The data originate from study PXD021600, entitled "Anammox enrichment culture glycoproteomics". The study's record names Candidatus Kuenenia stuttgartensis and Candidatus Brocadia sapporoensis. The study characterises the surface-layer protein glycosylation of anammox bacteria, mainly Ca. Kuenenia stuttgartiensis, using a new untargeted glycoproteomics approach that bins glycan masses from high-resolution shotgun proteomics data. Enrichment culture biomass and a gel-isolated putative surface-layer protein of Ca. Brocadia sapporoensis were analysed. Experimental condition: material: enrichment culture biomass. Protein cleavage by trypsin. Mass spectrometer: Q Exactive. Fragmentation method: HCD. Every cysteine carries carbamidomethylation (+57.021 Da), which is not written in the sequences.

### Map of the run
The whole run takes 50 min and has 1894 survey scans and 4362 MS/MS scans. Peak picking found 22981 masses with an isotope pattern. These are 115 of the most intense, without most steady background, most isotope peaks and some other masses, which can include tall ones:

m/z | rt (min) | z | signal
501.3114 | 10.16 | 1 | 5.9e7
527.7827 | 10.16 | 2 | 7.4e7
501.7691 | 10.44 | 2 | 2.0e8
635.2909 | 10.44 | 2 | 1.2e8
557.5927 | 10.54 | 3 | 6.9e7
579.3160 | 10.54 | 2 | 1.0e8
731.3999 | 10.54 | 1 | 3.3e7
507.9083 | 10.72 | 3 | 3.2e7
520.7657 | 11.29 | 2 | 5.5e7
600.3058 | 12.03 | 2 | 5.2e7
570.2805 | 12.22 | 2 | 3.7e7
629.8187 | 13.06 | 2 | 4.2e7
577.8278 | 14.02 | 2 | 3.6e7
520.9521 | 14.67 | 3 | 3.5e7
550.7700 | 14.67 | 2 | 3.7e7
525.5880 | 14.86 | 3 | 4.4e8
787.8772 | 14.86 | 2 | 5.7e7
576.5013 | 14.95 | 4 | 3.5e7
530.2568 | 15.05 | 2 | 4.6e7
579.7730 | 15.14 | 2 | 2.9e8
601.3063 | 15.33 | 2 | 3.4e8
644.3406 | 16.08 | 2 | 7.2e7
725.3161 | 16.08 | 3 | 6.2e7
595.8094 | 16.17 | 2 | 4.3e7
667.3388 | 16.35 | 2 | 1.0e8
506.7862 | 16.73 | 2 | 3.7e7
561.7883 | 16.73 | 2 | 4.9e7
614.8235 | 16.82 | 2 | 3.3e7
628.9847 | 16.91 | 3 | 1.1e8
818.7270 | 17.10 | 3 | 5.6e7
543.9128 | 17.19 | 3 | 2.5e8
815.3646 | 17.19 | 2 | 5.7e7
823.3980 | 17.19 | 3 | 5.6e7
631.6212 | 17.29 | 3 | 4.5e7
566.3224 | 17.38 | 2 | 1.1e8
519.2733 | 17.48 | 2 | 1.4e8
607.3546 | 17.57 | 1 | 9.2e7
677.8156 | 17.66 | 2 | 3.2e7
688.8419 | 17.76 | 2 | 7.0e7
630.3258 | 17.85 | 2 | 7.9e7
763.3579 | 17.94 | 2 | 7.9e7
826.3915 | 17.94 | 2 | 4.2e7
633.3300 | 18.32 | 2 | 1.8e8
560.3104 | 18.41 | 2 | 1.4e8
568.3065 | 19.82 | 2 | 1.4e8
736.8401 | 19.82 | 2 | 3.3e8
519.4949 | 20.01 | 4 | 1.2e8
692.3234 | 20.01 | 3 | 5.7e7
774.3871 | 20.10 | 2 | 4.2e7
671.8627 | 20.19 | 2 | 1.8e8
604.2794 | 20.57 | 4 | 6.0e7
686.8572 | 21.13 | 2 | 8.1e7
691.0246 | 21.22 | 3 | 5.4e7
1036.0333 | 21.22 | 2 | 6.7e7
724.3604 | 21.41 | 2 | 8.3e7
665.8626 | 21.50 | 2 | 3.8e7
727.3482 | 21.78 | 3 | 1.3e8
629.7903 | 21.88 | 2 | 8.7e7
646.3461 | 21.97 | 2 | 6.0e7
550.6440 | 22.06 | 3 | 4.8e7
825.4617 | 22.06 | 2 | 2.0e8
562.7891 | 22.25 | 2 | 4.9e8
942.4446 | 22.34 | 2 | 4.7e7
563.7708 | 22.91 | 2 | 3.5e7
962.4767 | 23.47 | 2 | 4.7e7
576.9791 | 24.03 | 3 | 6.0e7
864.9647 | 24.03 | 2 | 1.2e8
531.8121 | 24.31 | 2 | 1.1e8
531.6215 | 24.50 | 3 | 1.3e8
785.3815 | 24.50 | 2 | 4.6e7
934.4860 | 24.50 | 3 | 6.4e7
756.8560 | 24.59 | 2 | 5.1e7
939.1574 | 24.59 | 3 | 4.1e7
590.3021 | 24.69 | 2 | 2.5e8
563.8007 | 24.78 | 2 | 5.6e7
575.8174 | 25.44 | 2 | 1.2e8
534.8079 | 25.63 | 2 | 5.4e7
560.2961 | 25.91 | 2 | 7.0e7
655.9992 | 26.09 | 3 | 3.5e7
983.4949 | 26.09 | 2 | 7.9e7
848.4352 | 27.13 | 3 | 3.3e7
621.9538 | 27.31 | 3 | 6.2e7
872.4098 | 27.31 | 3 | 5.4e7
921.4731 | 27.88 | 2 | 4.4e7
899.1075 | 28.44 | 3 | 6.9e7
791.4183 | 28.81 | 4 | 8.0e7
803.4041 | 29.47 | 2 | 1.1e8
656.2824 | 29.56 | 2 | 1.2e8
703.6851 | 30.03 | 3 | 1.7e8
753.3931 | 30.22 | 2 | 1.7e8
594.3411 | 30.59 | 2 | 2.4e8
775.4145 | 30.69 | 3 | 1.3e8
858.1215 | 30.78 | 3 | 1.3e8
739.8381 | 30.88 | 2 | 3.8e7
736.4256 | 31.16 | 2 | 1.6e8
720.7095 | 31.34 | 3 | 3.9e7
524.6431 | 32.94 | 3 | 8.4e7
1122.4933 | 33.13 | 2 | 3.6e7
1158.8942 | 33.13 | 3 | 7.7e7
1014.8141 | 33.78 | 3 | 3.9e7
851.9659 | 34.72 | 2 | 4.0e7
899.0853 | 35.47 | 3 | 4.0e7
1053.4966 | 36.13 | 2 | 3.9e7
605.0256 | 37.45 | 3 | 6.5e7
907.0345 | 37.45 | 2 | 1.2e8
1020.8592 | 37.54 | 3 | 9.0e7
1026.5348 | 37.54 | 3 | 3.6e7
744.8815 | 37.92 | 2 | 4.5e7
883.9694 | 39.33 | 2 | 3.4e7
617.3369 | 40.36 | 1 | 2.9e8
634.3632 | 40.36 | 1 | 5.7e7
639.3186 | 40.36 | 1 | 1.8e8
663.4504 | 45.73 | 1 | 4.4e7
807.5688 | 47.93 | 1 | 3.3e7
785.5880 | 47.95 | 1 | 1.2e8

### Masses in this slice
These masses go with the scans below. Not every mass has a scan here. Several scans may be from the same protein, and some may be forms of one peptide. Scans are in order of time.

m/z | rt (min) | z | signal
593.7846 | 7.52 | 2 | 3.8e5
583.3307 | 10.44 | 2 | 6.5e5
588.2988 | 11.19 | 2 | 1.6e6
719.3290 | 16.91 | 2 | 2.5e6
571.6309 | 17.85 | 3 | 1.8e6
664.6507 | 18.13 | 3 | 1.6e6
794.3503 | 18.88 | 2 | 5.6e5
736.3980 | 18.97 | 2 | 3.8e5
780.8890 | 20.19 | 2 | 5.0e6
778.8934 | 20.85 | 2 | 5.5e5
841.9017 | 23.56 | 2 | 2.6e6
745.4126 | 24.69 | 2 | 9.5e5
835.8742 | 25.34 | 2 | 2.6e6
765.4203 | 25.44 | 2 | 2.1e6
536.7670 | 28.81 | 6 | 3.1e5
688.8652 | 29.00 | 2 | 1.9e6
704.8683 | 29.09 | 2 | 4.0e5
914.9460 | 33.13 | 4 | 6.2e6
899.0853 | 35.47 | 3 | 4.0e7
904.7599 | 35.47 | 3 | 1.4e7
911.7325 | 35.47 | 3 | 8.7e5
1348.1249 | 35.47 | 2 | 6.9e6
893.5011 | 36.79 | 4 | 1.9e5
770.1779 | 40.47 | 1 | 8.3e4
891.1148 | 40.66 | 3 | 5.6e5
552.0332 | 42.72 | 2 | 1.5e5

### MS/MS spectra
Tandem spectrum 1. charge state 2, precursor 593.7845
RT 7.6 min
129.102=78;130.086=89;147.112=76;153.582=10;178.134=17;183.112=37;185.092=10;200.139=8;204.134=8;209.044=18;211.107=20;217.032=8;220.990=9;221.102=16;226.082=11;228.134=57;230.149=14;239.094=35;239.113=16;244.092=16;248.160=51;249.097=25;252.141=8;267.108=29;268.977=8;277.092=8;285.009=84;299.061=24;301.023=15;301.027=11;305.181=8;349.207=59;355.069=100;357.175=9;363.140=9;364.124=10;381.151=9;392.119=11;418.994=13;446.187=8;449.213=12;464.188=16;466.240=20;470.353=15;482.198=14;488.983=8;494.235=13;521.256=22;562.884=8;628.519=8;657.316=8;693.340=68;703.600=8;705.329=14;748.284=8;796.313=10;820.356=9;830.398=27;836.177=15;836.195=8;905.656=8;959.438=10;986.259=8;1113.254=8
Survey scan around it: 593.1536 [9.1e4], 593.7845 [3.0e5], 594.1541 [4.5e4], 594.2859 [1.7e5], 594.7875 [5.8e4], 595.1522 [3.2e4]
Marked peaks: y1-H2O+ at 129.102; y1-NH3+ at 130.086; y1+ at 147.112; a2+ at 200.139; b2-NH3+ at 211.107; b2+ at 228.134; y2-H2O+ at 230.149; AGD internal at 244.092; y2+ at 248.160; y3+ at 349.207; b3+ at 357.175; NEH-H2O internal at 363.140; NEH internal at 381.151; a4+ at 466.240; NEHT internal at 482.198; b4+ at 494.235; y5+ at 521.256; y7+ at 693.340; b7-H2O+ at 705.329; b8-H2O+ at 820.356; y8+ at 830.398; y9+ at 959.438
Match: LNEHTAGDTTK
Match confidence: 99%
From: Class I small soluble cyt c (naxS, Q1Q7P3, Kuenenia stuttgartiensis)

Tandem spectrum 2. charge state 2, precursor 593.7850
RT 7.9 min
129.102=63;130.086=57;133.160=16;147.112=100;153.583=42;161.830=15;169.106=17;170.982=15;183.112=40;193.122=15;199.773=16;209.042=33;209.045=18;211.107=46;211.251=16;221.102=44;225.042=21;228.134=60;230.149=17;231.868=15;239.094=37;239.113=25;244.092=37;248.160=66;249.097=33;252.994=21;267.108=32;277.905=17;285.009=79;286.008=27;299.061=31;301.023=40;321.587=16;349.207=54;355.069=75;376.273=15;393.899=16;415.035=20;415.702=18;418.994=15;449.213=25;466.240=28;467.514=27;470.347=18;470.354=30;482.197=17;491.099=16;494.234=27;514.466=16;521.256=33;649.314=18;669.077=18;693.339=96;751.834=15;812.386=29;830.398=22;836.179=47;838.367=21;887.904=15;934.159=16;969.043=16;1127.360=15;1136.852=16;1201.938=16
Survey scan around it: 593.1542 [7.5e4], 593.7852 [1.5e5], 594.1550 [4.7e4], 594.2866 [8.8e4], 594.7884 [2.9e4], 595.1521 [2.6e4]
The same precursor as scan 1 and at about the same time. Shared peaks include that scan's b2+, b4+, y1+, y2+, y3+, y5+, y7+ and y8+.
Marked peaks: y1-H2O+ at 129.102; y1-NH3+ at 130.086; y1+ at 147.112; b2-NH3+ at 211.107; b2+ at 228.134; y2-H2O+ at 230.149; AGD internal at 244.092; y2+ at 248.160; y3+ at 349.207; y8++ at 415.702; a4+ at 466.240; NEHT internal at 482.197; b4+ at 494.234; y5+ at 521.256; y7+ at 693.339; y8-H2O+ at 812.386; y8+ at 830.398; b8+ at 838.367
Match: LNEHTAGDTTK
Match confidence: 99%
From: Class I small soluble cyt c (naxS, Q1Q7P3, Kuenenia stuttgartiensis)

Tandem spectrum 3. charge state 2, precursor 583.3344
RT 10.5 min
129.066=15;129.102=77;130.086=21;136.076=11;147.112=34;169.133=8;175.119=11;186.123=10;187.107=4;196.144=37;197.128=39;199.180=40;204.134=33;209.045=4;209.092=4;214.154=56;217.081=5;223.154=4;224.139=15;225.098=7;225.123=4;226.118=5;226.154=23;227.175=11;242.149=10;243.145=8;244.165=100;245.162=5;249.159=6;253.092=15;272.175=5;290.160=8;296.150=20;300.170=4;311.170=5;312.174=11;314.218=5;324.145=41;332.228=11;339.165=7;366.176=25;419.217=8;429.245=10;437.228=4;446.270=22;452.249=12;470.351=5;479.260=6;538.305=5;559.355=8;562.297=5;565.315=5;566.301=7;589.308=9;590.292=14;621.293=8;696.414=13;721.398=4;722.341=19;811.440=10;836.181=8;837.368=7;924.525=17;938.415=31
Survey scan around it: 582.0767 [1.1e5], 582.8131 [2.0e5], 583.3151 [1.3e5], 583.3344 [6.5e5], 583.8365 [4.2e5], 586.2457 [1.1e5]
Marked peaks: y1-H2O+ at 129.102; y1-NH3+ at 130.086; y1+ at 147.112; y2-H2O+ at 186.123; y2-NH3+ at 187.107; y2+ at 204.134; a2+ at 214.154; b2-H2O+ at 224.139; b2-NH3+ at 225.123; b2+ at 242.149; y3-H2O+ at 314.218; y3+ at 332.228; IDH internal at 366.176; y4-NH3+ at 429.245; y4+ at 446.270; b4-H2O+ at 452.249; IIDH internal at 479.260; y5+ at 559.355; b5-H2O+ at 589.308; b5-NH3+ at 590.292; y6+ at 696.414; y7+ at 811.440; y8+ at 924.525
Match: QIIDHINKGK
Match confidence: 99%
From: Class I small soluble cyt c (naxS, Q1Q7P3, Kuenenia stuttgartiensis)

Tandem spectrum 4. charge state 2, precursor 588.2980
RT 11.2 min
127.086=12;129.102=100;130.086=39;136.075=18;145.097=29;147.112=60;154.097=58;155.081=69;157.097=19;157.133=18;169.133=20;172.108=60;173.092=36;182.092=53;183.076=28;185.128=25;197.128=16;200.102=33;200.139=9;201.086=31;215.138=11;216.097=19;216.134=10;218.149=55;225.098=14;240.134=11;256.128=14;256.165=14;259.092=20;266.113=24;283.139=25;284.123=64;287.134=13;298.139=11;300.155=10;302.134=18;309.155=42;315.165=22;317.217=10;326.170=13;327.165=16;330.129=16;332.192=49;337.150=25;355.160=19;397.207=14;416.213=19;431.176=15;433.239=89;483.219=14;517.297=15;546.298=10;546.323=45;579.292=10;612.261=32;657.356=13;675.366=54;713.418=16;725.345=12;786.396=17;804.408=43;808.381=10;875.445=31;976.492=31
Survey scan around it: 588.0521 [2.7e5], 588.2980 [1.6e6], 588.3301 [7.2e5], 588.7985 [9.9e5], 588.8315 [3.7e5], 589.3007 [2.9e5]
Marked peaks: y1-H2O+ at 129.102; y1-NH3+ at 130.086; AT-CO internal at 145.097; y1+ at 147.112; AT-H2O internal at 155.081; a2+ at 172.108; AT internal at 173.092; b2-H2O+ at 182.092; b2-NH3+ at 183.076; IT-H2O internal at 197.128; b2+ at 200.102; y2-H2O+ at 200.139; AE internal at 201.086; IT internal at 215.138; TN internal at 216.097; y2+ at 218.149; EE internal at 259.092; b3-H2O+ at 283.139; b3-NH3+ at 284.123; TNA internal at 287.134; TAE internal at 302.134; y3-NH3+ at 315.165; AEE internal at 330.129; y3+ at 332.192; b4-NH3+ at 355.160; y4-NH3+ at 416.213; TAEE internal at 431.176; y4+ at 433.239; b5-H2O+ at 483.219; y5+ at 546.323; prec-H2O++ at 579.292; b6-H2O+ at 612.261; y6-H2O+ at 657.356; y6+ at 675.366; b7-H2O+ at 725.345; y7-H2O+ at 786.396; y7+ at 804.408; y8+ at 875.445; y9+ at 976.492
Match: QATAEEITNAK
Match confidence: 99%
From: Exported protein (KsCSTR_28510, A0A2C9CKJ6, Kuenenia stuttgartiensis)

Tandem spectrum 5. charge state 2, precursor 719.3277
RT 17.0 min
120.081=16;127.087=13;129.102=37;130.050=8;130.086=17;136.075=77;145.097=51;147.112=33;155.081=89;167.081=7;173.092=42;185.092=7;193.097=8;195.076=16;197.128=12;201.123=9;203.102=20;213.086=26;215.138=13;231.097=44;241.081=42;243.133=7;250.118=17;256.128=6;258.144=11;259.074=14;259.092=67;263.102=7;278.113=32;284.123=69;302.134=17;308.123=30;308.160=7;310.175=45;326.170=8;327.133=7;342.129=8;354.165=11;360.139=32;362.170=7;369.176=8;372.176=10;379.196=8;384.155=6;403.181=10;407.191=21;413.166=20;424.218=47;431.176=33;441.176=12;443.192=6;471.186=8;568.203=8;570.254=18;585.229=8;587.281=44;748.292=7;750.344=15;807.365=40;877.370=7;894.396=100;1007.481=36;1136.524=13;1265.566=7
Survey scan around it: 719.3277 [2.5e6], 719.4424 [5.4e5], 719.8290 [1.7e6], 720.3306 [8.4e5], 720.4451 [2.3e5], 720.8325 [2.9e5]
Marked peaks: y1-H2O+ at 129.102; y1-NH3+ at 130.086; immonium Y at 136.075; a2+ at 145.097; y1+ at 147.112; b2-H2O+ at 155.081; b2+ at 173.092; IS internal at 201.123; TE-CO internal at 203.102; TE-H2O internal at 213.086; EI-CO internal at 215.138; TE internal at 231.097; EE-H2O internal at 241.081; EI internal at 243.133; YN-CO internal at 250.118; ISG internal at 258.144; EE internal at 259.092; YN internal at 278.113; b3-H2O+ at 284.123; b3+ at 302.134; SGY internal at 308.123; y2+ at 310.175; YY internal at 327.133; TEE-H2O internal at 342.129; EEI-H2O internal at 354.165; TEE internal at 360.139; EEI internal at 372.176; GYY internal at 384.155; a4+ at 403.181; y3-NH3+ at 407.191; b4-H2O+ at 413.166; y3+ at 424.218; b4+ at 431.176; YYN internal at 441.176; SGYY internal at 471.186; y4-NH3+ at 570.254; y4+ at 587.281; y5+ at 750.344; y6+ at 807.365; y7-NH3+ at 877.370; y7+ at 894.396; y8+ at 1007.481; y9+ at 1136.524; y10+ at 1265.566
Match: ATEEISGYYNYK
Match confidence: 99%
From: Uncharacterized protein (KsCSTR_40410, Q1Q7M7, Kuenenia stuttgartiensis)

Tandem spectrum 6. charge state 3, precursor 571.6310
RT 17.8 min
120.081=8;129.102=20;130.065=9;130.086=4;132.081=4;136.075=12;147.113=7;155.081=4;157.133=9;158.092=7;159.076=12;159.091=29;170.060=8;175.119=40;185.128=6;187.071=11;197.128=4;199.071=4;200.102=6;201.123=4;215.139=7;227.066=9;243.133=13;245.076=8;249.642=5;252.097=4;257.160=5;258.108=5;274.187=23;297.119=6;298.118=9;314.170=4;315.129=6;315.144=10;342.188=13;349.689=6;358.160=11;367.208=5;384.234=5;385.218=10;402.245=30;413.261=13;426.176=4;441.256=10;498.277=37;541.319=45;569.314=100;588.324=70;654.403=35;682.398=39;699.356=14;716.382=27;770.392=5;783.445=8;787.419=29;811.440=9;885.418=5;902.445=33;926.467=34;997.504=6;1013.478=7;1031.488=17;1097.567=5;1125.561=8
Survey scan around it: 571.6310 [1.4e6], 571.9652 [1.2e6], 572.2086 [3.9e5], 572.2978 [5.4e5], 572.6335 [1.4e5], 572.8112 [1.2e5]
Marked peaks: AL-CO internal at 157.133; y1-NH3+ at 158.092; DA-CO internal at 159.076; immonium W at 159.091; y1+ at 175.119; AL internal at 185.128; DA internal at 187.071; AQ internal at 200.102; LE-CO internal at 215.139; ED-H2O internal at 227.066; LE internal at 243.133; ED internal at 245.076; b5++ at 249.642; y2-NH3+ at 257.160; y2+ at 274.187; ALE internal at 314.170; DAQ internal at 315.129; QW internal at 315.144; b3+ at 342.188; LED internal at 358.160; y3-H2O+ at 384.234; y3-NH3+ at 385.218; y3+ at 402.245; a4+ at 413.261; b4+ at 441.256; b5+ at 498.277; a6+ at 541.319; b6+ at 569.314; y4+ at 588.324; a7+ at 654.403; b7+ at 682.398; y5-NH3+ at 699.356; y5+ at 716.382; y6-NH3+ at 770.392; a8+ at 783.445; y6+ at 787.419; b8+ at 811.440; y7-NH3+ at 885.418; y7+ at 902.445; b9+ at 926.467; b10+ at 997.504; y8-H2O+ at 1013.478; y8+ at 1031.488; a11+ at 1097.567; b11+ at 1125.561
Match: RGQVGALEDAQWQVR
Match confidence: 99%
From: Uncharacterized protein (KsCSTR_40410, Q1Q7M7, Kuenenia stuttgartiensis)

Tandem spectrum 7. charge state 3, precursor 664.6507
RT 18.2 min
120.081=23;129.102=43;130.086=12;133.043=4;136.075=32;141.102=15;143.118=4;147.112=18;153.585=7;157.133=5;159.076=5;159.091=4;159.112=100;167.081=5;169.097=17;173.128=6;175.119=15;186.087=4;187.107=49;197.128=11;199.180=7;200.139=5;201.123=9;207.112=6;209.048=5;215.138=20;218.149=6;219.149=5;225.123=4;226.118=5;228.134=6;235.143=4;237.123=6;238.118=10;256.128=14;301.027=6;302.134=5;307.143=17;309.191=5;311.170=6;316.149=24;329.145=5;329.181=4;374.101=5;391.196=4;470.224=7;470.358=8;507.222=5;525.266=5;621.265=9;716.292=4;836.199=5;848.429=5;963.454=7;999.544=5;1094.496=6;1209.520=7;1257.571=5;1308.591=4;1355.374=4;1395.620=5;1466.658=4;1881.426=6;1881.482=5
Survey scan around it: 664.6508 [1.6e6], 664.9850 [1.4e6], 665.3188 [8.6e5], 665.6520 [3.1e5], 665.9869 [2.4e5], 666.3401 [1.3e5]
Marked peaks: y1-H2O+ at 129.102; y1-NH3+ at 130.086; immonium C(cam) at 133.043; y1+ at 147.112; AS internal at 159.076; a2+ at 159.112; b2-H2O+ at 169.097; NA internal at 186.087; b2+ at 187.107; PAS-H2O internal at 238.118; PAS internal at 256.128; y5-H2O++ at 302.134; y2+ at 307.143; b3+ at 316.149; PASVD internal at 470.224; y4+ at 507.222; y5+ at 621.265; y7+ at 848.429; y8+ at 963.454; y9+ at 1094.496; y10+ at 1209.520; y11+ at 1308.591; y12+ at 1395.620; y13+ at 1466.658
Match: SVELPASVDMDKVNAECK
Match confidence: 99%
From: Strongly similar to small heat shock protein (hsp_4, A0A2C9CKA3, Kuenenia stuttgartiensis)

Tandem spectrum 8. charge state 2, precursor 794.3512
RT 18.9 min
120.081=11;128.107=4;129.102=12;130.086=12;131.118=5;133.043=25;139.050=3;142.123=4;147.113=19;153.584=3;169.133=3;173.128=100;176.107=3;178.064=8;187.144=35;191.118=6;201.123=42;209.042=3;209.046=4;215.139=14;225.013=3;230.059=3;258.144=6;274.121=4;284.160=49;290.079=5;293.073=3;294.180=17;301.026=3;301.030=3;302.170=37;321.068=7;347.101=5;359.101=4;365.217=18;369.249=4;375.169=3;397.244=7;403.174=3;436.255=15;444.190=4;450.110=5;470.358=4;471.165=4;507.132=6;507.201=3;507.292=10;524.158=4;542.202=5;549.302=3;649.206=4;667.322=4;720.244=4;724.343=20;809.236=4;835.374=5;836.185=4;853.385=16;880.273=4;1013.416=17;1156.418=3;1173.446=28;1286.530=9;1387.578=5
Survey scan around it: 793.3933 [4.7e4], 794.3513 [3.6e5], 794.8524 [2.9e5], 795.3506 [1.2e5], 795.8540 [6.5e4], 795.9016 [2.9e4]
Marked peaks: immonium F at 120.081; y1-H2O+ at 129.102; y1-NH3+ at 130.086; immonium C(cam) at 133.043; y1+ at 147.113; a2+ at 173.128; IT-CO internal at 187.144; b2+ at 201.123; IT internal at 215.139; LC internal at 274.121; b3-H2O+ at 284.160; CE internal at 290.079; CC-CO internal at 293.073; y2+ at 294.180; b3+ at 302.170; CC internal at 321.068; CEG internal at 347.101; y3+ at 365.217; TLC internal at 375.169; b4-H2O+ at 397.244; y4+ at 436.255; CCE internal at 450.110; CCEG internal at 507.132; y5+ at 507.292; y6+ at 667.322; y7+ at 724.343; y8-H2O+ at 835.374; y8+ at 853.385; y9+ at 1013.416; y10-NH3+ at 1156.418; y10+ at 1173.446; y11+ at 1286.530; y12+ at 1387.578
Match: SITLCCEGCAAAFK
Match confidence: 99%
From: Exported protein (KsCSTR_28510, A0A2C9CKJ6, Kuenenia stuttgartiensis)

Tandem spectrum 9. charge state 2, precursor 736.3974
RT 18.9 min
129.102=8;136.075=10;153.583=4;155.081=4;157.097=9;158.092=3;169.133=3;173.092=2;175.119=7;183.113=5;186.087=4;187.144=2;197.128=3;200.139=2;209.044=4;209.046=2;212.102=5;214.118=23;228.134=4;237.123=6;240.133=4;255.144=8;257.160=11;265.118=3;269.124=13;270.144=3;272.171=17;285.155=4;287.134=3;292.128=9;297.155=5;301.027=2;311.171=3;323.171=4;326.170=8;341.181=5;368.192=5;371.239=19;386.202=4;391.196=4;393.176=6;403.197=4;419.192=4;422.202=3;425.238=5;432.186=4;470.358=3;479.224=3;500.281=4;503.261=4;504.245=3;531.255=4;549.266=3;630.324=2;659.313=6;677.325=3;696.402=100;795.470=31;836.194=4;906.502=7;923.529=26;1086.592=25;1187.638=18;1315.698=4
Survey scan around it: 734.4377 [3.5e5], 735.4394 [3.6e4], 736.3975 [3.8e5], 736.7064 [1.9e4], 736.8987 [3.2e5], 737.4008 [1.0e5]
Marked peaks: a2+ at 129.102; immonium Y at 136.075; AT-H2O internal at 155.081; b2+ at 157.097; y1-NH3+ at 158.092; VP-CO internal at 169.133; AT internal at 173.092; y1+ at 175.119; GGA internal at 186.087; VP internal at 197.128; QV-CO internal at 200.139; b3+ at 214.118; QV internal at 228.134; TY-CO internal at 237.123; y2-NH3+ at 255.144; a4+ at 257.160; TY internal at 265.118; y2+ at 272.171; b4+ at 285.155; GGAT internal at 287.134; YQ internal at 292.128; PVE internal at 326.170; b5-H2O+ at 368.192; y3+ at 371.239; b5+ at 386.202; YQV internal at 391.196; TYQ internal at 393.176; VPVE internal at 425.238; y4+ at 500.281; b6-H2O+ at 531.255; b6+ at 549.266; b7-H2O+ at 659.313; b7+ at 677.325; y6+ at 696.402; y7+ at 795.470; y8-NH3+ at 906.502; y8+ at 923.529; y9+ at 1086.592; y10+ at 1187.638; y12+ at 1315.698
Match: VGGATYQVPVEVPR
Match confidence: 99%
From: Small ribosomal subunit protein uS7 (rpsG, Q1Q142, Kuenenia stuttgartiensis)

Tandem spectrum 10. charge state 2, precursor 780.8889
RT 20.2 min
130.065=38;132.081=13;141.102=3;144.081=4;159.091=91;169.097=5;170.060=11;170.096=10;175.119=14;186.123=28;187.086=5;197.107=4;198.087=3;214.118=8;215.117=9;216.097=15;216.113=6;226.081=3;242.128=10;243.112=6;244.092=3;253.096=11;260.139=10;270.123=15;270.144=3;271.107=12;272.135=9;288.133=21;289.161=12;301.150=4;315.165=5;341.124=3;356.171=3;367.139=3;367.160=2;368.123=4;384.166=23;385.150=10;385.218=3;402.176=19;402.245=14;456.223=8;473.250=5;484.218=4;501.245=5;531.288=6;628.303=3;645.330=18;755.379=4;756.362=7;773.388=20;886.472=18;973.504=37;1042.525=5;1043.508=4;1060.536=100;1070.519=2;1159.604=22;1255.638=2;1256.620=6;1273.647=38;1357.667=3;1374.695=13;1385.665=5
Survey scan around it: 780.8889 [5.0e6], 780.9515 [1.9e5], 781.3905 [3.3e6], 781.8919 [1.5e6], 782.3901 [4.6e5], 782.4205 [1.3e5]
Marked peaks: immonium W at 159.091; y1+ at 175.119; NV-CO internal at 186.123; TN-H2O internal at 198.087; NV internal at 214.118; TN internal at 216.097; NE-H2O internal at 226.081; NE internal at 244.092; a2+ at 260.139; b2-H2O+ at 270.123; y2-NH3+ at 272.135; b2+ at 288.133; y2+ at 289.161; NVS internal at 301.150; TNV internal at 315.165; b3-H2O+ at 384.166; b3-NH3+ at 385.150; y3-NH3+ at 385.218; b3+ at 402.176; y3+ at 402.245; a4+ at 473.250; b4-NH3+ at 484.218; b4+ at 501.245; y4+ at 531.288; y5-NH3+ at 628.303; y5+ at 645.330; y6-H2O+ at 755.379; y6-NH3+ at 756.362; y6+ at 773.388; y7+ at 886.472; y8+ at 973.504; y9-H2O+ at 1042.525; y9-NH3+ at 1043.508; y9+ at 1060.536; y10+ at 1159.604; y11-H2O+ at 1255.638; y11-NH3+ at 1256.620; y11+ at 1273.647; y12-NH3+ at 1357.667; y12+ at 1374.695
Match: WTNVSSLQNEINR
Match confidence: 99%
From: Strongly similar to small heat shock protein (hsp_4, A0A2C9CKA3, Kuenenia stuttgartiensis)

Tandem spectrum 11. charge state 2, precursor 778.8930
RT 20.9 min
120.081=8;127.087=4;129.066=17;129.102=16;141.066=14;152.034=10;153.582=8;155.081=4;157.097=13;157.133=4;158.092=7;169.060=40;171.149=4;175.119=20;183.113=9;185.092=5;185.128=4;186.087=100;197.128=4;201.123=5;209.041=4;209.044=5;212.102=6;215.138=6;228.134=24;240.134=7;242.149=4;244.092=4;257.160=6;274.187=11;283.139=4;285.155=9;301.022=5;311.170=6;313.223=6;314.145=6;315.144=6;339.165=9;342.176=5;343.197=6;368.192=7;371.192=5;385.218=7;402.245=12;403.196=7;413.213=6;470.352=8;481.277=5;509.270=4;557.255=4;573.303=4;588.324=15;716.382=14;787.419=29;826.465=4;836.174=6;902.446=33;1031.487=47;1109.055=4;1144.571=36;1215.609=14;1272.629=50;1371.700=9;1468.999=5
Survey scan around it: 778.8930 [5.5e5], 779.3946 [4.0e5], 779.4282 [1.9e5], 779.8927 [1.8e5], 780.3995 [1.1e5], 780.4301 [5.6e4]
Relative to scan 6, this peptide measures about 156.10 Da lighter. Recurring here: that scan's y1+, y2+, y3+, y4+, y5+, y6+, y7+ and y8+. Shifted by that mass: scan 6's b3+ to 186.087 (b2+ here), b4+ to 285.155 (b3+ here), b5+ to 342.176 (b4+ here), b6+ to 413.213 (b5+ here).
Marked peaks: GA internal at 129.066; VG-CO internal at 129.102; VG internal at 157.097; AL-CO internal at 157.133; a2+ at 158.092; b2-NH3+ at 169.060; y1+ at 175.119; AL internal at 185.128; b2+ at 186.087; QV internal at 228.134; GAL internal at 242.149; a3+ at 257.160; y2+ at 274.187; b3+ at 285.155; QW internal at 315.144; b4+ at 342.176; GALE internal at 371.192; y3-NH3+ at 385.218; y3+ at 402.245; b5+ at 413.213; b6-NH3+ at 509.270; y4+ at 588.324; y5+ at 716.382; y6+ at 787.419; y7+ at 902.446; y8+ at 1031.487; y9+ at 1144.571; y10+ at 1215.609; y11+ at 1272.629; y12+ at 1371.700
Match: GQVGALEDAQWQVR
Match confidence: 99%
From: Uncharacterized protein (KsCSTR_40410, Q1Q7M7, Kuenenia stuttgartiensis)

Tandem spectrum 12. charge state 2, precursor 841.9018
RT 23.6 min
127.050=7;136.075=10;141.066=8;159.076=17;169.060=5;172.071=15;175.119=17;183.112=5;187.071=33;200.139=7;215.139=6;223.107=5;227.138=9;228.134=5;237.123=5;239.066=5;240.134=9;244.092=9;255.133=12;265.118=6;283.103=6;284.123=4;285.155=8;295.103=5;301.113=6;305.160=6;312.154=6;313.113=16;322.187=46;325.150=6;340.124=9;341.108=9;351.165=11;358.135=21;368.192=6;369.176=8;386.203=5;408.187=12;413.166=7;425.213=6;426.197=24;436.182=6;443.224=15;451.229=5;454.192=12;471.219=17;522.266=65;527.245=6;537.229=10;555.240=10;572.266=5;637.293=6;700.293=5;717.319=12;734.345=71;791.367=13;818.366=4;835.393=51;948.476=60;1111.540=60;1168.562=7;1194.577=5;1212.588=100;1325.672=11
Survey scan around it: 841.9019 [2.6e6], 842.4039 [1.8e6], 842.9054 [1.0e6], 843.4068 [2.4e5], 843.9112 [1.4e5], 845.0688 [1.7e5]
Marked peaks: -
Match: no reliable match

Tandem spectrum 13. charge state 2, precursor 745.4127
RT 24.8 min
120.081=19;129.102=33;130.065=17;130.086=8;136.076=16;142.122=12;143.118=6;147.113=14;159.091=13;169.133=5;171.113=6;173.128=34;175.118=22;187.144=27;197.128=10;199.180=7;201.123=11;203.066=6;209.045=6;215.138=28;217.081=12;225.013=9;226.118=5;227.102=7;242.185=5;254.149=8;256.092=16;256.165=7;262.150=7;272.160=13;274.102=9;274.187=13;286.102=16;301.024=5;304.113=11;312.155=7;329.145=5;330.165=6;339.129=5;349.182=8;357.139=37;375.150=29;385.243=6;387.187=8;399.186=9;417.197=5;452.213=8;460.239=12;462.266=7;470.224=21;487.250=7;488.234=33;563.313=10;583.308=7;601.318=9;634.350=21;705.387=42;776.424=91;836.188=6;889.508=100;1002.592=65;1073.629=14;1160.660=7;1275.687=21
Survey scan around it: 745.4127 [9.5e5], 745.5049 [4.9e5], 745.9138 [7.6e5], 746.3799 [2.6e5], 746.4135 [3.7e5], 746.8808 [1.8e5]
Marked peaks: LS-CO internal at 173.128; y1+ at 175.118; a2+ at 187.144; b2-H2O+ at 197.128; LS internal at 201.123; DS internal at 203.066; b2+ at 215.138; TD internal at 217.081; SAI-H2O internal at 254.149; DSA-H2O internal at 256.092; IAA internal at 256.165; y2+ at 262.150; SAI internal at 272.160; DSA internal at 274.102; TDS-H2O internal at 286.102; TDS internal at 304.113; b3-H2O+ at 312.155; b3+ at 330.165; y3+ at 349.182; TDSA internal at 375.150; SAII internal at 385.243; DSAI internal at 387.187; b4-H2O+ at 399.186; b4+ at 417.197; a5+ at 460.239; y4+ at 462.266; b5-H2O+ at 470.224; b5+ at 488.234; y5+ at 563.313; b6-H2O+ at 583.308; b6+ at 601.318; y6+ at 634.350; y7+ at 705.387; y8+ at 776.424; y9+ at 889.508; y10+ at 1002.592; y11+ at 1073.629; y12+ at 1160.660; y13+ at 1275.687
Match: ITDSAIIAAATLSSR
Match confidence: 99%
From: Chaperone protein ClpB (clpB, Q1PWY3, Kuenenia stuttgartiensis)

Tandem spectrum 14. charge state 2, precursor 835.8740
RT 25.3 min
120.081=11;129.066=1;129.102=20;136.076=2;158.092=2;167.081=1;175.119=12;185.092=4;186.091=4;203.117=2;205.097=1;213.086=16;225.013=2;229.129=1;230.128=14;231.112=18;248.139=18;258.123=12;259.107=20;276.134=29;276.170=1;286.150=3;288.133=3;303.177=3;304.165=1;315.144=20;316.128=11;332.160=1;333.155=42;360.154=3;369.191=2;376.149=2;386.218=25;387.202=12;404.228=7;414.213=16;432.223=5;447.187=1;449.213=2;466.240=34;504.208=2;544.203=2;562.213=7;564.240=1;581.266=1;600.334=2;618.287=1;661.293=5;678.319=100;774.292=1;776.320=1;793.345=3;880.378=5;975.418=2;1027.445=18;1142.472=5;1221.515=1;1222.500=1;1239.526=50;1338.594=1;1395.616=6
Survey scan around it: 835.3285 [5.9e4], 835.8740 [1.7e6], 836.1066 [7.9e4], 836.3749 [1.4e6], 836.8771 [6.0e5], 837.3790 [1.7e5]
Marked peaks: immonium F at 120.081; immonium Y at 136.076; y1-NH3+ at 158.092; y1+ at 175.119; PD-CO internal at 185.092; FG internal at 205.097; PD internal at 213.086; a2+ at 248.139; b2-H2O+ at 258.123; b2-NH3+ at 259.107; b2+ at 276.134; y2-NH3+ at 286.150; y2+ at 303.177; FGV internal at 304.165; b3-H2O+ at 315.144; b3-NH3+ at 316.128; b3+ at 333.155; PDF internal at 360.154; PDY internal at 376.149; a4+ at 404.228; b4-H2O+ at 414.213; b4+ at 432.223; PDFS internal at 447.187; y3-NH3+ at 449.213; y3+ at 466.240; PDYQ internal at 504.208; PDFSD internal at 562.213; y4-NH3+ at 564.240; y4+ at 581.266; y5-NH3+ at 661.293; y5+ at 678.319; y6-NH3+ at 776.320; y6+ at 793.345; y7+ at 880.378; b9-H2O+ at 975.418; y8+ at 1027.445; y9+ at 1142.472; y10-H2O+ at 1221.515; y10-NH3+ at 1222.500; y10+ at 1239.526; y11+ at 1338.594; y12+ at 1395.616
Match: QFGVPDFSDPDYQR
Match confidence: 99%
From: C-type heme protein (KsCSTR_19180, Q1Q2G7, Kuenenia stuttgartiensis)

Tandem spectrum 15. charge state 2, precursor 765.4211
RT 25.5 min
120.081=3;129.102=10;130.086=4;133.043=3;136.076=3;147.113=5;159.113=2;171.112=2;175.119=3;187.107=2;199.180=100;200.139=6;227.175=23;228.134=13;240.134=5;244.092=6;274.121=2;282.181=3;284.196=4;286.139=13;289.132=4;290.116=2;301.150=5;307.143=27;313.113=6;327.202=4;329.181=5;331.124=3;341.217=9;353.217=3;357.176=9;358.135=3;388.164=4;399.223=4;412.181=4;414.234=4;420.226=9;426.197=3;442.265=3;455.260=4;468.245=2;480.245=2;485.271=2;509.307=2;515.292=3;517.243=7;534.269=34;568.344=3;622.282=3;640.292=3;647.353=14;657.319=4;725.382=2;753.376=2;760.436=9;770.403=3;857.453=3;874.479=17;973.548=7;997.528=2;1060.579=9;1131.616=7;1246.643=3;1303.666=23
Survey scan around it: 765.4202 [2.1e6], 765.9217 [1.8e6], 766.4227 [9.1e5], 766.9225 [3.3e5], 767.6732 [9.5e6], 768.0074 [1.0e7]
Marked peaks: y1-H2O+ at 129.102; y1-NH3+ at 130.086; immonium C(cam) at 133.043; y1+ at 147.113; SV-CO internal at 159.113; IG internal at 171.112; SV internal at 187.107; a2+ at 199.180; NL-CO internal at 200.139; b2+ at 227.175; NL internal at 228.134; GDA internal at 244.092; LC internal at 274.121; b3+ at 284.196; IGD internal at 286.139; y2-H2O+ at 289.132; y2-NH3+ at 290.116; SVN internal at 301.150; y2+ at 307.143; VNL internal at 327.202; GDAS internal at 331.124; NLI internal at 341.217; IGDA internal at 357.176; NLC internal at 388.164; b4+ at 399.223; SVNL internal at 414.234; y3+ at 420.226; NLIN internal at 455.260; y4-NH3+ at 517.243; y4+ at 534.269; y5+ at 647.353; b8-NH3+ at 753.376; y6+ at 760.436; b8+ at 770.403; y7-NH3+ at 857.453; y7+ at 874.479; y8+ at 973.548; y9+ at 1060.579; y10+ at 1131.616; y11+ at 1246.643; y12+ at 1303.666
Match: IIGDASVNLINLCK
Match confidence: 99%
From: Uncharacterized protein (KsCSTR_40410, Q1Q7M7, Kuenenia stuttgartiensis)

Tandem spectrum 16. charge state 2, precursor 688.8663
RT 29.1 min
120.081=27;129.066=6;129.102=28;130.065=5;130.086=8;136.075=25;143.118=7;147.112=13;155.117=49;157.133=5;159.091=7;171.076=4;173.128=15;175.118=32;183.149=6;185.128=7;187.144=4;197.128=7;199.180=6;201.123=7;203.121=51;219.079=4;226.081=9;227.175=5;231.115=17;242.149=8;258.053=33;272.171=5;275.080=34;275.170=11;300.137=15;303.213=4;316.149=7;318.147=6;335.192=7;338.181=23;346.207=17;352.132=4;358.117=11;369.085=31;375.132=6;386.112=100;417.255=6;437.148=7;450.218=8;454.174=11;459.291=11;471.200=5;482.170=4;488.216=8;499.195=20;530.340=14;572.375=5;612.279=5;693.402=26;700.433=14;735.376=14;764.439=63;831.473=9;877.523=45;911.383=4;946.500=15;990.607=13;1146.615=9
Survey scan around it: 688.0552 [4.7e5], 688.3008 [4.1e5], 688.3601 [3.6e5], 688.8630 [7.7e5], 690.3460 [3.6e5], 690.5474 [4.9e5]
Marked peaks: y1-H2O+ at 129.102; y1-NH3+ at 130.086; y1+ at 147.112; y2-NH3+ at 201.123; a2+ at 203.121; b2+ at 231.115; GAL internal at 242.149; y3+ at 275.170; b3-H2O+ at 300.137; SLD internal at 316.149; b3+ at 318.147; y4+ at 346.207; DMGA internal at 375.132; y5+ at 459.291; y6+ at 572.375; y8+ at 700.433; y9+ at 831.473; y10+ at 946.500; y12+ at 1146.615
Match: VMSLDMGALIAGAK
Match confidence: 99%
From: Chaperone protein ClpB (clpB, Q1PWY3, Kuenenia stuttgartiensis)

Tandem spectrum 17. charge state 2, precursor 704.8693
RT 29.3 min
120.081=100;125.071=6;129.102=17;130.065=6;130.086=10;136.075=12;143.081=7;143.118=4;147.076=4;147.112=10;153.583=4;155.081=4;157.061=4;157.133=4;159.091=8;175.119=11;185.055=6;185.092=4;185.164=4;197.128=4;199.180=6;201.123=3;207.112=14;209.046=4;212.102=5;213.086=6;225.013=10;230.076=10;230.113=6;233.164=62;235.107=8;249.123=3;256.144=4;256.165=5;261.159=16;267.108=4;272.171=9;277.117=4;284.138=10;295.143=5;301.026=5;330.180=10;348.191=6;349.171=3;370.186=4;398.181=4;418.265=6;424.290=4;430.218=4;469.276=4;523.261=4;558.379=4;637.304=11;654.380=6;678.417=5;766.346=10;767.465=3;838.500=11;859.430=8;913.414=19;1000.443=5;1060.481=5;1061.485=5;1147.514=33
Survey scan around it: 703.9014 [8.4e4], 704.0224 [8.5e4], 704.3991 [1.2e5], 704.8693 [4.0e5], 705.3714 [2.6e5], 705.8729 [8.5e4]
Marked peaks: -
Match: none found

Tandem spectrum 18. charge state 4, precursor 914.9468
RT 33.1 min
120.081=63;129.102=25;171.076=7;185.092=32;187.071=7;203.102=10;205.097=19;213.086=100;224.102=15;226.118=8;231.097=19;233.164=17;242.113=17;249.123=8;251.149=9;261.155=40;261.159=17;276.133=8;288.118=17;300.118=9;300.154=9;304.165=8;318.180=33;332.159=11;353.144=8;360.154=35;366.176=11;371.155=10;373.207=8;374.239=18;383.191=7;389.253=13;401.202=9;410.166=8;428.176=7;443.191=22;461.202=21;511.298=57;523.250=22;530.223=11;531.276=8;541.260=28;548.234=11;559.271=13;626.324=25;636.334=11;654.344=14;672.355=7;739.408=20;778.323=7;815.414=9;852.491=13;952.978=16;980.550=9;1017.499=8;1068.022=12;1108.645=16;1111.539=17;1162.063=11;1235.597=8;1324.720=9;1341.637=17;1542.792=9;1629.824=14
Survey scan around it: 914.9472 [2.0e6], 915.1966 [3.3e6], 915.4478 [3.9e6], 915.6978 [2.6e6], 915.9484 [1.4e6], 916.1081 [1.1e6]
Marked peaks: immonium F at 120.081; y1-H2O+ at 129.102; PD-CO internal at 185.092; EG internal at 187.071; TT internal at 203.102; FG internal at 205.097; PD internal at 213.086; TE internal at 231.097; IF-CO internal at 233.164; b3-H2O+ at 242.113; FT internal at 249.123; HI internal at 251.149; y2+ at 261.155; IF internal at 261.159; FQ internal at 276.133; TEG internal at 288.118; EGL internal at 300.154; FGV internal at 304.165; IFG internal at 318.180; PDF internal at 360.154; IDH internal at 366.176; b4-H2O+ at 371.155; y3+ at 374.239; TEGL internal at 401.202; b5-H2O+ at 428.176; PDFT internal at 461.202; y4+ at 511.298; a6+ at 531.276; b6-H2O+ at 541.260; PDFTS internal at 548.234; b6+ at 559.271; y5+ at 626.324; b7-H2O+ at 654.344; b7+ at 672.355; y6+ at 739.408; y14++ at 815.414; y7+ at 852.491; y16++ at 952.978; y8+ at 980.550; y17++ at 1017.499; y18++ at 1068.022; y9+ at 1108.645; y19++ at 1111.539; y20++ at 1162.063; y21++ at 1235.597; y11+ at 1324.720; y23++ at 1341.637; y13+ at 1542.792; y14+ at 1629.824
Match: GTTEGLIFGVPDFTSTEFQSSMTDKQIIDHINK
Match confidence: 99%
From: Class I small soluble cyt c (naxS, Q1Q7P3, Kuenenia stuttgartiensis)

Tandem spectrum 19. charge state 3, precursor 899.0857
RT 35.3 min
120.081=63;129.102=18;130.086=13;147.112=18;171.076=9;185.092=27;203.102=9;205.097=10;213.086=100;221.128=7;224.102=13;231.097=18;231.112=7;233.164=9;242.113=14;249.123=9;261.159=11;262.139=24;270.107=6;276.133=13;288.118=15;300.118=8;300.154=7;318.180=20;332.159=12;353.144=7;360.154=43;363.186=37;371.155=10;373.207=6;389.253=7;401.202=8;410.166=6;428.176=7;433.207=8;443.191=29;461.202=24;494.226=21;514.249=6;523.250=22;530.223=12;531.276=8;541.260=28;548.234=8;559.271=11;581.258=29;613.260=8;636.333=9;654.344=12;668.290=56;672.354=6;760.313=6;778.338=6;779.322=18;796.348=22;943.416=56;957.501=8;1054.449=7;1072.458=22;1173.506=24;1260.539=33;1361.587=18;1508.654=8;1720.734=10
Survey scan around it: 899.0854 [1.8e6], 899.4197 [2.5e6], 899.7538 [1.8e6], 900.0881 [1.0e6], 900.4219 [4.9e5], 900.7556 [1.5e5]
Relative to scan 18, the neutral mass is about 961.52 Da lighter. Recurring here: that scan's b6+ and b7+. Shifted by that mass: that scan's y13+ to 581.258 (y5+ here), y14+ to 668.290 (y6+ here).
Marked peaks: immonium F at 120.081; y1-H2O+ at 129.102; y1-NH3+ at 130.086; y1+ at 147.112; PD-CO internal at 185.092; TT internal at 203.102; FG internal at 205.097; PD internal at 213.086; FT-CO internal at 221.128; TE internal at 231.097; FT-H2O internal at 231.112; IF-CO internal at 233.164; b3-H2O+ at 242.113; FT internal at 249.123; IF internal at 261.159; y2+ at 262.139; TEG-H2O internal at 270.107; FQ internal at 276.133; TEG internal at 288.118; EGL internal at 300.154; IFG internal at 318.180; PDF internal at 360.154; y3+ at 363.186; b4-H2O+ at 371.155; TEGL internal at 401.202; b5-H2O+ at 428.176; PDFT internal at 461.202; y4+ at 494.226; a6+ at 531.276; b6-H2O+ at 541.260; PDFTS internal at 548.234; b6+ at 559.271; y5+ at 581.258; b7-H2O+ at 654.344; y6+ at 668.290; b7+ at 672.354; y7-H2O+ at 778.338; y7-NH3+ at 779.322; y7+ at 796.348; y8+ at 943.416; b10-H2O+ at 957.501; y9-H2O+ at 1054.449; y9+ at 1072.458; y10+ at 1173.506; y11+ at 1260.539; y12+ at 1361.587; y13+ at 1508.654; y15+ at 1720.734
Match: GTTEGLIFGVPDFTSTEFQSSMTDK
Match confidence: 99%
From: Class I small soluble cyt c (naxS, Q1Q7P3, Kuenenia stuttgartiensis)

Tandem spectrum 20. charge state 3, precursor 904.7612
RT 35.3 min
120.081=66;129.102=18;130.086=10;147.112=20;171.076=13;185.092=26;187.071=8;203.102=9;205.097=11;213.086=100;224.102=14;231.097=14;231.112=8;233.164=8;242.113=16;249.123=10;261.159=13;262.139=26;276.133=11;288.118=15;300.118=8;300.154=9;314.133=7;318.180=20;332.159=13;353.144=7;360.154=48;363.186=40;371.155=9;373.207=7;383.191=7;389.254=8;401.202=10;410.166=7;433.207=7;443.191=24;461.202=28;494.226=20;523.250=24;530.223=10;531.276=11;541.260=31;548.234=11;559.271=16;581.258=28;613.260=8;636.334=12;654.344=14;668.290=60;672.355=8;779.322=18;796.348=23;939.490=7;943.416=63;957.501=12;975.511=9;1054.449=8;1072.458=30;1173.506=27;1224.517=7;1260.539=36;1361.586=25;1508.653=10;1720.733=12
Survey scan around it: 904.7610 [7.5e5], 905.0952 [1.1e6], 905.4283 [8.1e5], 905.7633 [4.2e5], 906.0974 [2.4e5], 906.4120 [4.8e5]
Marked peaks: immonium F at 120.081; y1-H2O+ at 129.102; y1-NH3+ at 130.086; y1+ at 147.112; TT-H2O internal at 185.092; EG internal at 187.071; TT internal at 203.102; FG internal at 205.097; TE-H2O internal at 213.086; TE internal at 231.097; FT-H2O internal at 231.112; IF-CO internal at 233.164; b3-H2O+ at 242.113; FT internal at 249.123; IF internal at 261.159; y2+ at 262.139; FQ internal at 276.133; TEG internal at 288.118; EGL internal at 300.154; IFG internal at 318.180; y3+ at 363.186; b4-H2O+ at 371.155; TEGL internal at 401.202; y4+ at 494.226; a6+ at 531.276; b6-H2O+ at 541.260; b6+ at 559.271; y5+ at 581.258; b7-H2O+ at 654.344; y6+ at 668.290; b7+ at 672.355; y7-NH3+ at 779.322; y7+ at 796.348; y8+ at 943.416; b10-H2O+ at 957.501; b10+ at 975.511; y9-H2O+ at 1054.449; y9+ at 1072.458; y10+ at 1173.506; y11+ at 1260.539; y12+ at 1361.586; y13+ at 1508.653
Match: GTTEGLIFGVP(ox)DFTSTEFQSSMTDK with an M+1 precursor
Match confidence: 90%
From: Class I small soluble cyt c (naxS, Q1Q7P3, Kuenenia stuttgartiensis)

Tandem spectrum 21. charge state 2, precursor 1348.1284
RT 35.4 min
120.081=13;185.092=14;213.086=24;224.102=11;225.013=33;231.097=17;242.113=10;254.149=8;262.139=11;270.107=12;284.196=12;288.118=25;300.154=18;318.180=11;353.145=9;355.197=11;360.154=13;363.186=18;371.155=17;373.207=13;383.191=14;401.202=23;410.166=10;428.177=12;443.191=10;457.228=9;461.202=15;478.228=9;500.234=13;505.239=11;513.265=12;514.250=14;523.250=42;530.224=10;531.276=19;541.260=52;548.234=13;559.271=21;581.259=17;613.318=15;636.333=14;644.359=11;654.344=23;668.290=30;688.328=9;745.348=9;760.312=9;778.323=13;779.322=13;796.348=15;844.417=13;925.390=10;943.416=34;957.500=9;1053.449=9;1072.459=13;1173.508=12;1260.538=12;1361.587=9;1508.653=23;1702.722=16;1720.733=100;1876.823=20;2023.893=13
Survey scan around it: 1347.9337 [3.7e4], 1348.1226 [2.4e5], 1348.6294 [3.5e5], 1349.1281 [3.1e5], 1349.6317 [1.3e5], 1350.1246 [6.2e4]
Same neutral mass as scan 19, in a different charge state and at about the same time. Shared peaks include scan 19's y7+, y8+, y9+, y10+, y11+, y12+, y13+ and y15+.
Marked peaks: immonium F at 120.081; PD-CO internal at 185.092; PD internal at 213.086; TE internal at 231.097; b3-H2O+ at 242.113; GVP internal at 254.149; y2+ at 262.139; TEG-H2O internal at 270.107; GLI internal at 284.196; TEG internal at 288.118; EGL internal at 300.154; IFG internal at 318.180; PDF internal at 360.154; y3+ at 363.186; b4-H2O+ at 371.155; TEGL internal at 401.202; b5-H2O+ at 428.177; PDFT internal at 461.202; a6+ at 531.276; b6-H2O+ at 541.260; PDFTS internal at 548.234; b6+ at 559.271; y5+ at 581.259; b7-H2O+ at 654.344; y6+ at 668.290; y7-NH3+ at 779.322; y7+ at 796.348; y8+ at 943.416; b10-H2O+ at 957.500; y9+ at 1072.459; y10+ at 1173.508; y11+ at 1260.538; y12+ at 1361.587; y13+ at 1508.653; y15-H2O+ at 1702.722; y15+ at 1720.733; y17+ at 1876.823; y18+ at 2023.893
Match: GTTEGLIFGVPDFTSTEFQSSMTDK
Match confidence: 99%
From: Class I small soluble cyt c (naxS, Q1Q7P3, Kuenenia stuttgartiensis)

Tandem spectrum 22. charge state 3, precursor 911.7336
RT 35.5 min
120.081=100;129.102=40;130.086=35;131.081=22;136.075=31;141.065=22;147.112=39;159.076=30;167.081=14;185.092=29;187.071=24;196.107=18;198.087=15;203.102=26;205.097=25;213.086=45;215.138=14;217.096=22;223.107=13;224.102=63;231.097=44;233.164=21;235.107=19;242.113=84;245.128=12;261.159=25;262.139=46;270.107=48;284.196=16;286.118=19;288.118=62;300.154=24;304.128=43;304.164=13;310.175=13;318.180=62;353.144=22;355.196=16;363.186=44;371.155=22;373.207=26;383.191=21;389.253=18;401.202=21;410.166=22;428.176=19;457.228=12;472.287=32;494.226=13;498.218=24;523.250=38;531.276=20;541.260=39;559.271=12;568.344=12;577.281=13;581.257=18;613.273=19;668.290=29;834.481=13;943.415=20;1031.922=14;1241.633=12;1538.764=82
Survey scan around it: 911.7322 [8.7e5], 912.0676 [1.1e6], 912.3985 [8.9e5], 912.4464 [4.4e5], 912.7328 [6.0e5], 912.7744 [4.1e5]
Marked peaks: -
Match: no peptide assigned

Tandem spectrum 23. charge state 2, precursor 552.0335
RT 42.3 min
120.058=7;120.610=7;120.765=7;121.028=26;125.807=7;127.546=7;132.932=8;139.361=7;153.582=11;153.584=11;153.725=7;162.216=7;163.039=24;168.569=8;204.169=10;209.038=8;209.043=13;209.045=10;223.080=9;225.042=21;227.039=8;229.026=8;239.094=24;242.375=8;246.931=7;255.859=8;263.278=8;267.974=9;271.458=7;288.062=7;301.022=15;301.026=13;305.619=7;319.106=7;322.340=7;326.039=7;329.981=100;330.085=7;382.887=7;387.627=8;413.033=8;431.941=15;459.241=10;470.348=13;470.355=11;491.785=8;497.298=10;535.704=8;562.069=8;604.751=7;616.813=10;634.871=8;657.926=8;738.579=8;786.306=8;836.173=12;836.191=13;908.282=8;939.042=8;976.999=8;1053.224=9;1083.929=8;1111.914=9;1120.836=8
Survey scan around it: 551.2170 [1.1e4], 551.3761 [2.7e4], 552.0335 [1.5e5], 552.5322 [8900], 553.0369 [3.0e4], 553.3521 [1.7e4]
Marked peaks: -
Match: no peptide assigned

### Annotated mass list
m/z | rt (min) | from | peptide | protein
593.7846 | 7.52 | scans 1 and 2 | LNEHTAGDTTK | naxS
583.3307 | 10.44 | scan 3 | QIIDHINKGK | naxS
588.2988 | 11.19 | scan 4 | QATAEEITNAK | Exported protein (A0A2C9CKJ6)
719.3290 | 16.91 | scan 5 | ATEEISGYYNYK | Uncharacterized protein (Q1Q7M7)
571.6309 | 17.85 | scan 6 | RGQVGALEDAQWQVR | Uncharacterized protein (Q1Q7M7)
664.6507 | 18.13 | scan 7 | SVELPASVDMDKVNAECK | Strongly similar to small heat shock protein (A0A2C9CKA3)
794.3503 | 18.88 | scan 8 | SITLCCEGCAAAFK | Exported protein (A0A2C9CKJ6)
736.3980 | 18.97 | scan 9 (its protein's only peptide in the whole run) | VGGATYQVPVEVPR | rpsG (rests on one peptide)
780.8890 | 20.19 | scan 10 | WTNVSSLQNEINR | Strongly similar to small heat shock protein (A0A2C9CKA3)
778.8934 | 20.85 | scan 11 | GQVGALEDAQWQVR | Uncharacterized protein (Q1Q7M7)
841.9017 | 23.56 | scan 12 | unknown | -
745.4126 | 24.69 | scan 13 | ITDSAIIAAATLSSR | clpB
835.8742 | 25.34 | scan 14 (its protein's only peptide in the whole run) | QFGVPDFSDPDYQR | C-type heme protein (Q1Q2G7) (rests on one peptide)
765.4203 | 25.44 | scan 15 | IIGDASVNLINLCK | Uncharacterized protein (Q1Q7M7)
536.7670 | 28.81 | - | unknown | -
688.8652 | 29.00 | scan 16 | VMSLDMGALIAGAK | clpB
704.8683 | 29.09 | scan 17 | unknown | -
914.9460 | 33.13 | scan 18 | GTTEGLIFGVPDFTSTEFQSSMTDKQIIDHINK | naxS
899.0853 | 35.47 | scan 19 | GTTEGLIFGVPDFTSTEFQSSMTDK | naxS
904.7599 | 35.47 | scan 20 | GTTEGLIFGVP(ox)DFTSTEFQSSMTDK with an M+1 precursor | naxS
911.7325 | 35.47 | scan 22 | unknown | -
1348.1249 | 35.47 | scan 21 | GTTEGLIFGVPDFTSTEFQSSMTDK | naxS
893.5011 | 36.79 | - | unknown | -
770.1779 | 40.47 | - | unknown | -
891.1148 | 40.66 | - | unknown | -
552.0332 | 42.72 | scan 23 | unknown | -

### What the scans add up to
- Scans 1, 2, 3, 18, 19, 20 and 21: 4 peptides of Class I small soluble cyt c (naxS, Q1Q7P3, Kuenenia stuttgartiensis). These scans cover residues 27-37 and 64-98 of its 126 residues.
- Scans 4 and 8: 2 peptides of Exported protein (KsCSTR_28510, A0A2C9CKJ6, Kuenenia stuttgartiensis). These scans cover residues 36-46 and 68-81 of its 100 residues.
- Scans 5, 6, 11 and 15: 4 peptides of Uncharacterized protein (KsCSTR_40410, Q1Q7M7, Kuenenia stuttgartiensis). These scans cover residues 62-73, 79-92 and 127-141 of its 172 residues.
- Scans 7 and 10: 2 peptides of Strongly similar to small heat shock protein (hsp_4, A0A2C9CKA3, Kuenenia stuttgartiensis). These scans cover residues 8-20 and 107-124 of its 148 residues.
- Scans 13 and 16: 2 peptides of Chaperone protein ClpB (clpB, Q1PWY3, Kuenenia stuttgartiensis). These scans cover residues 240-253 and 368-382 of its 864 residues.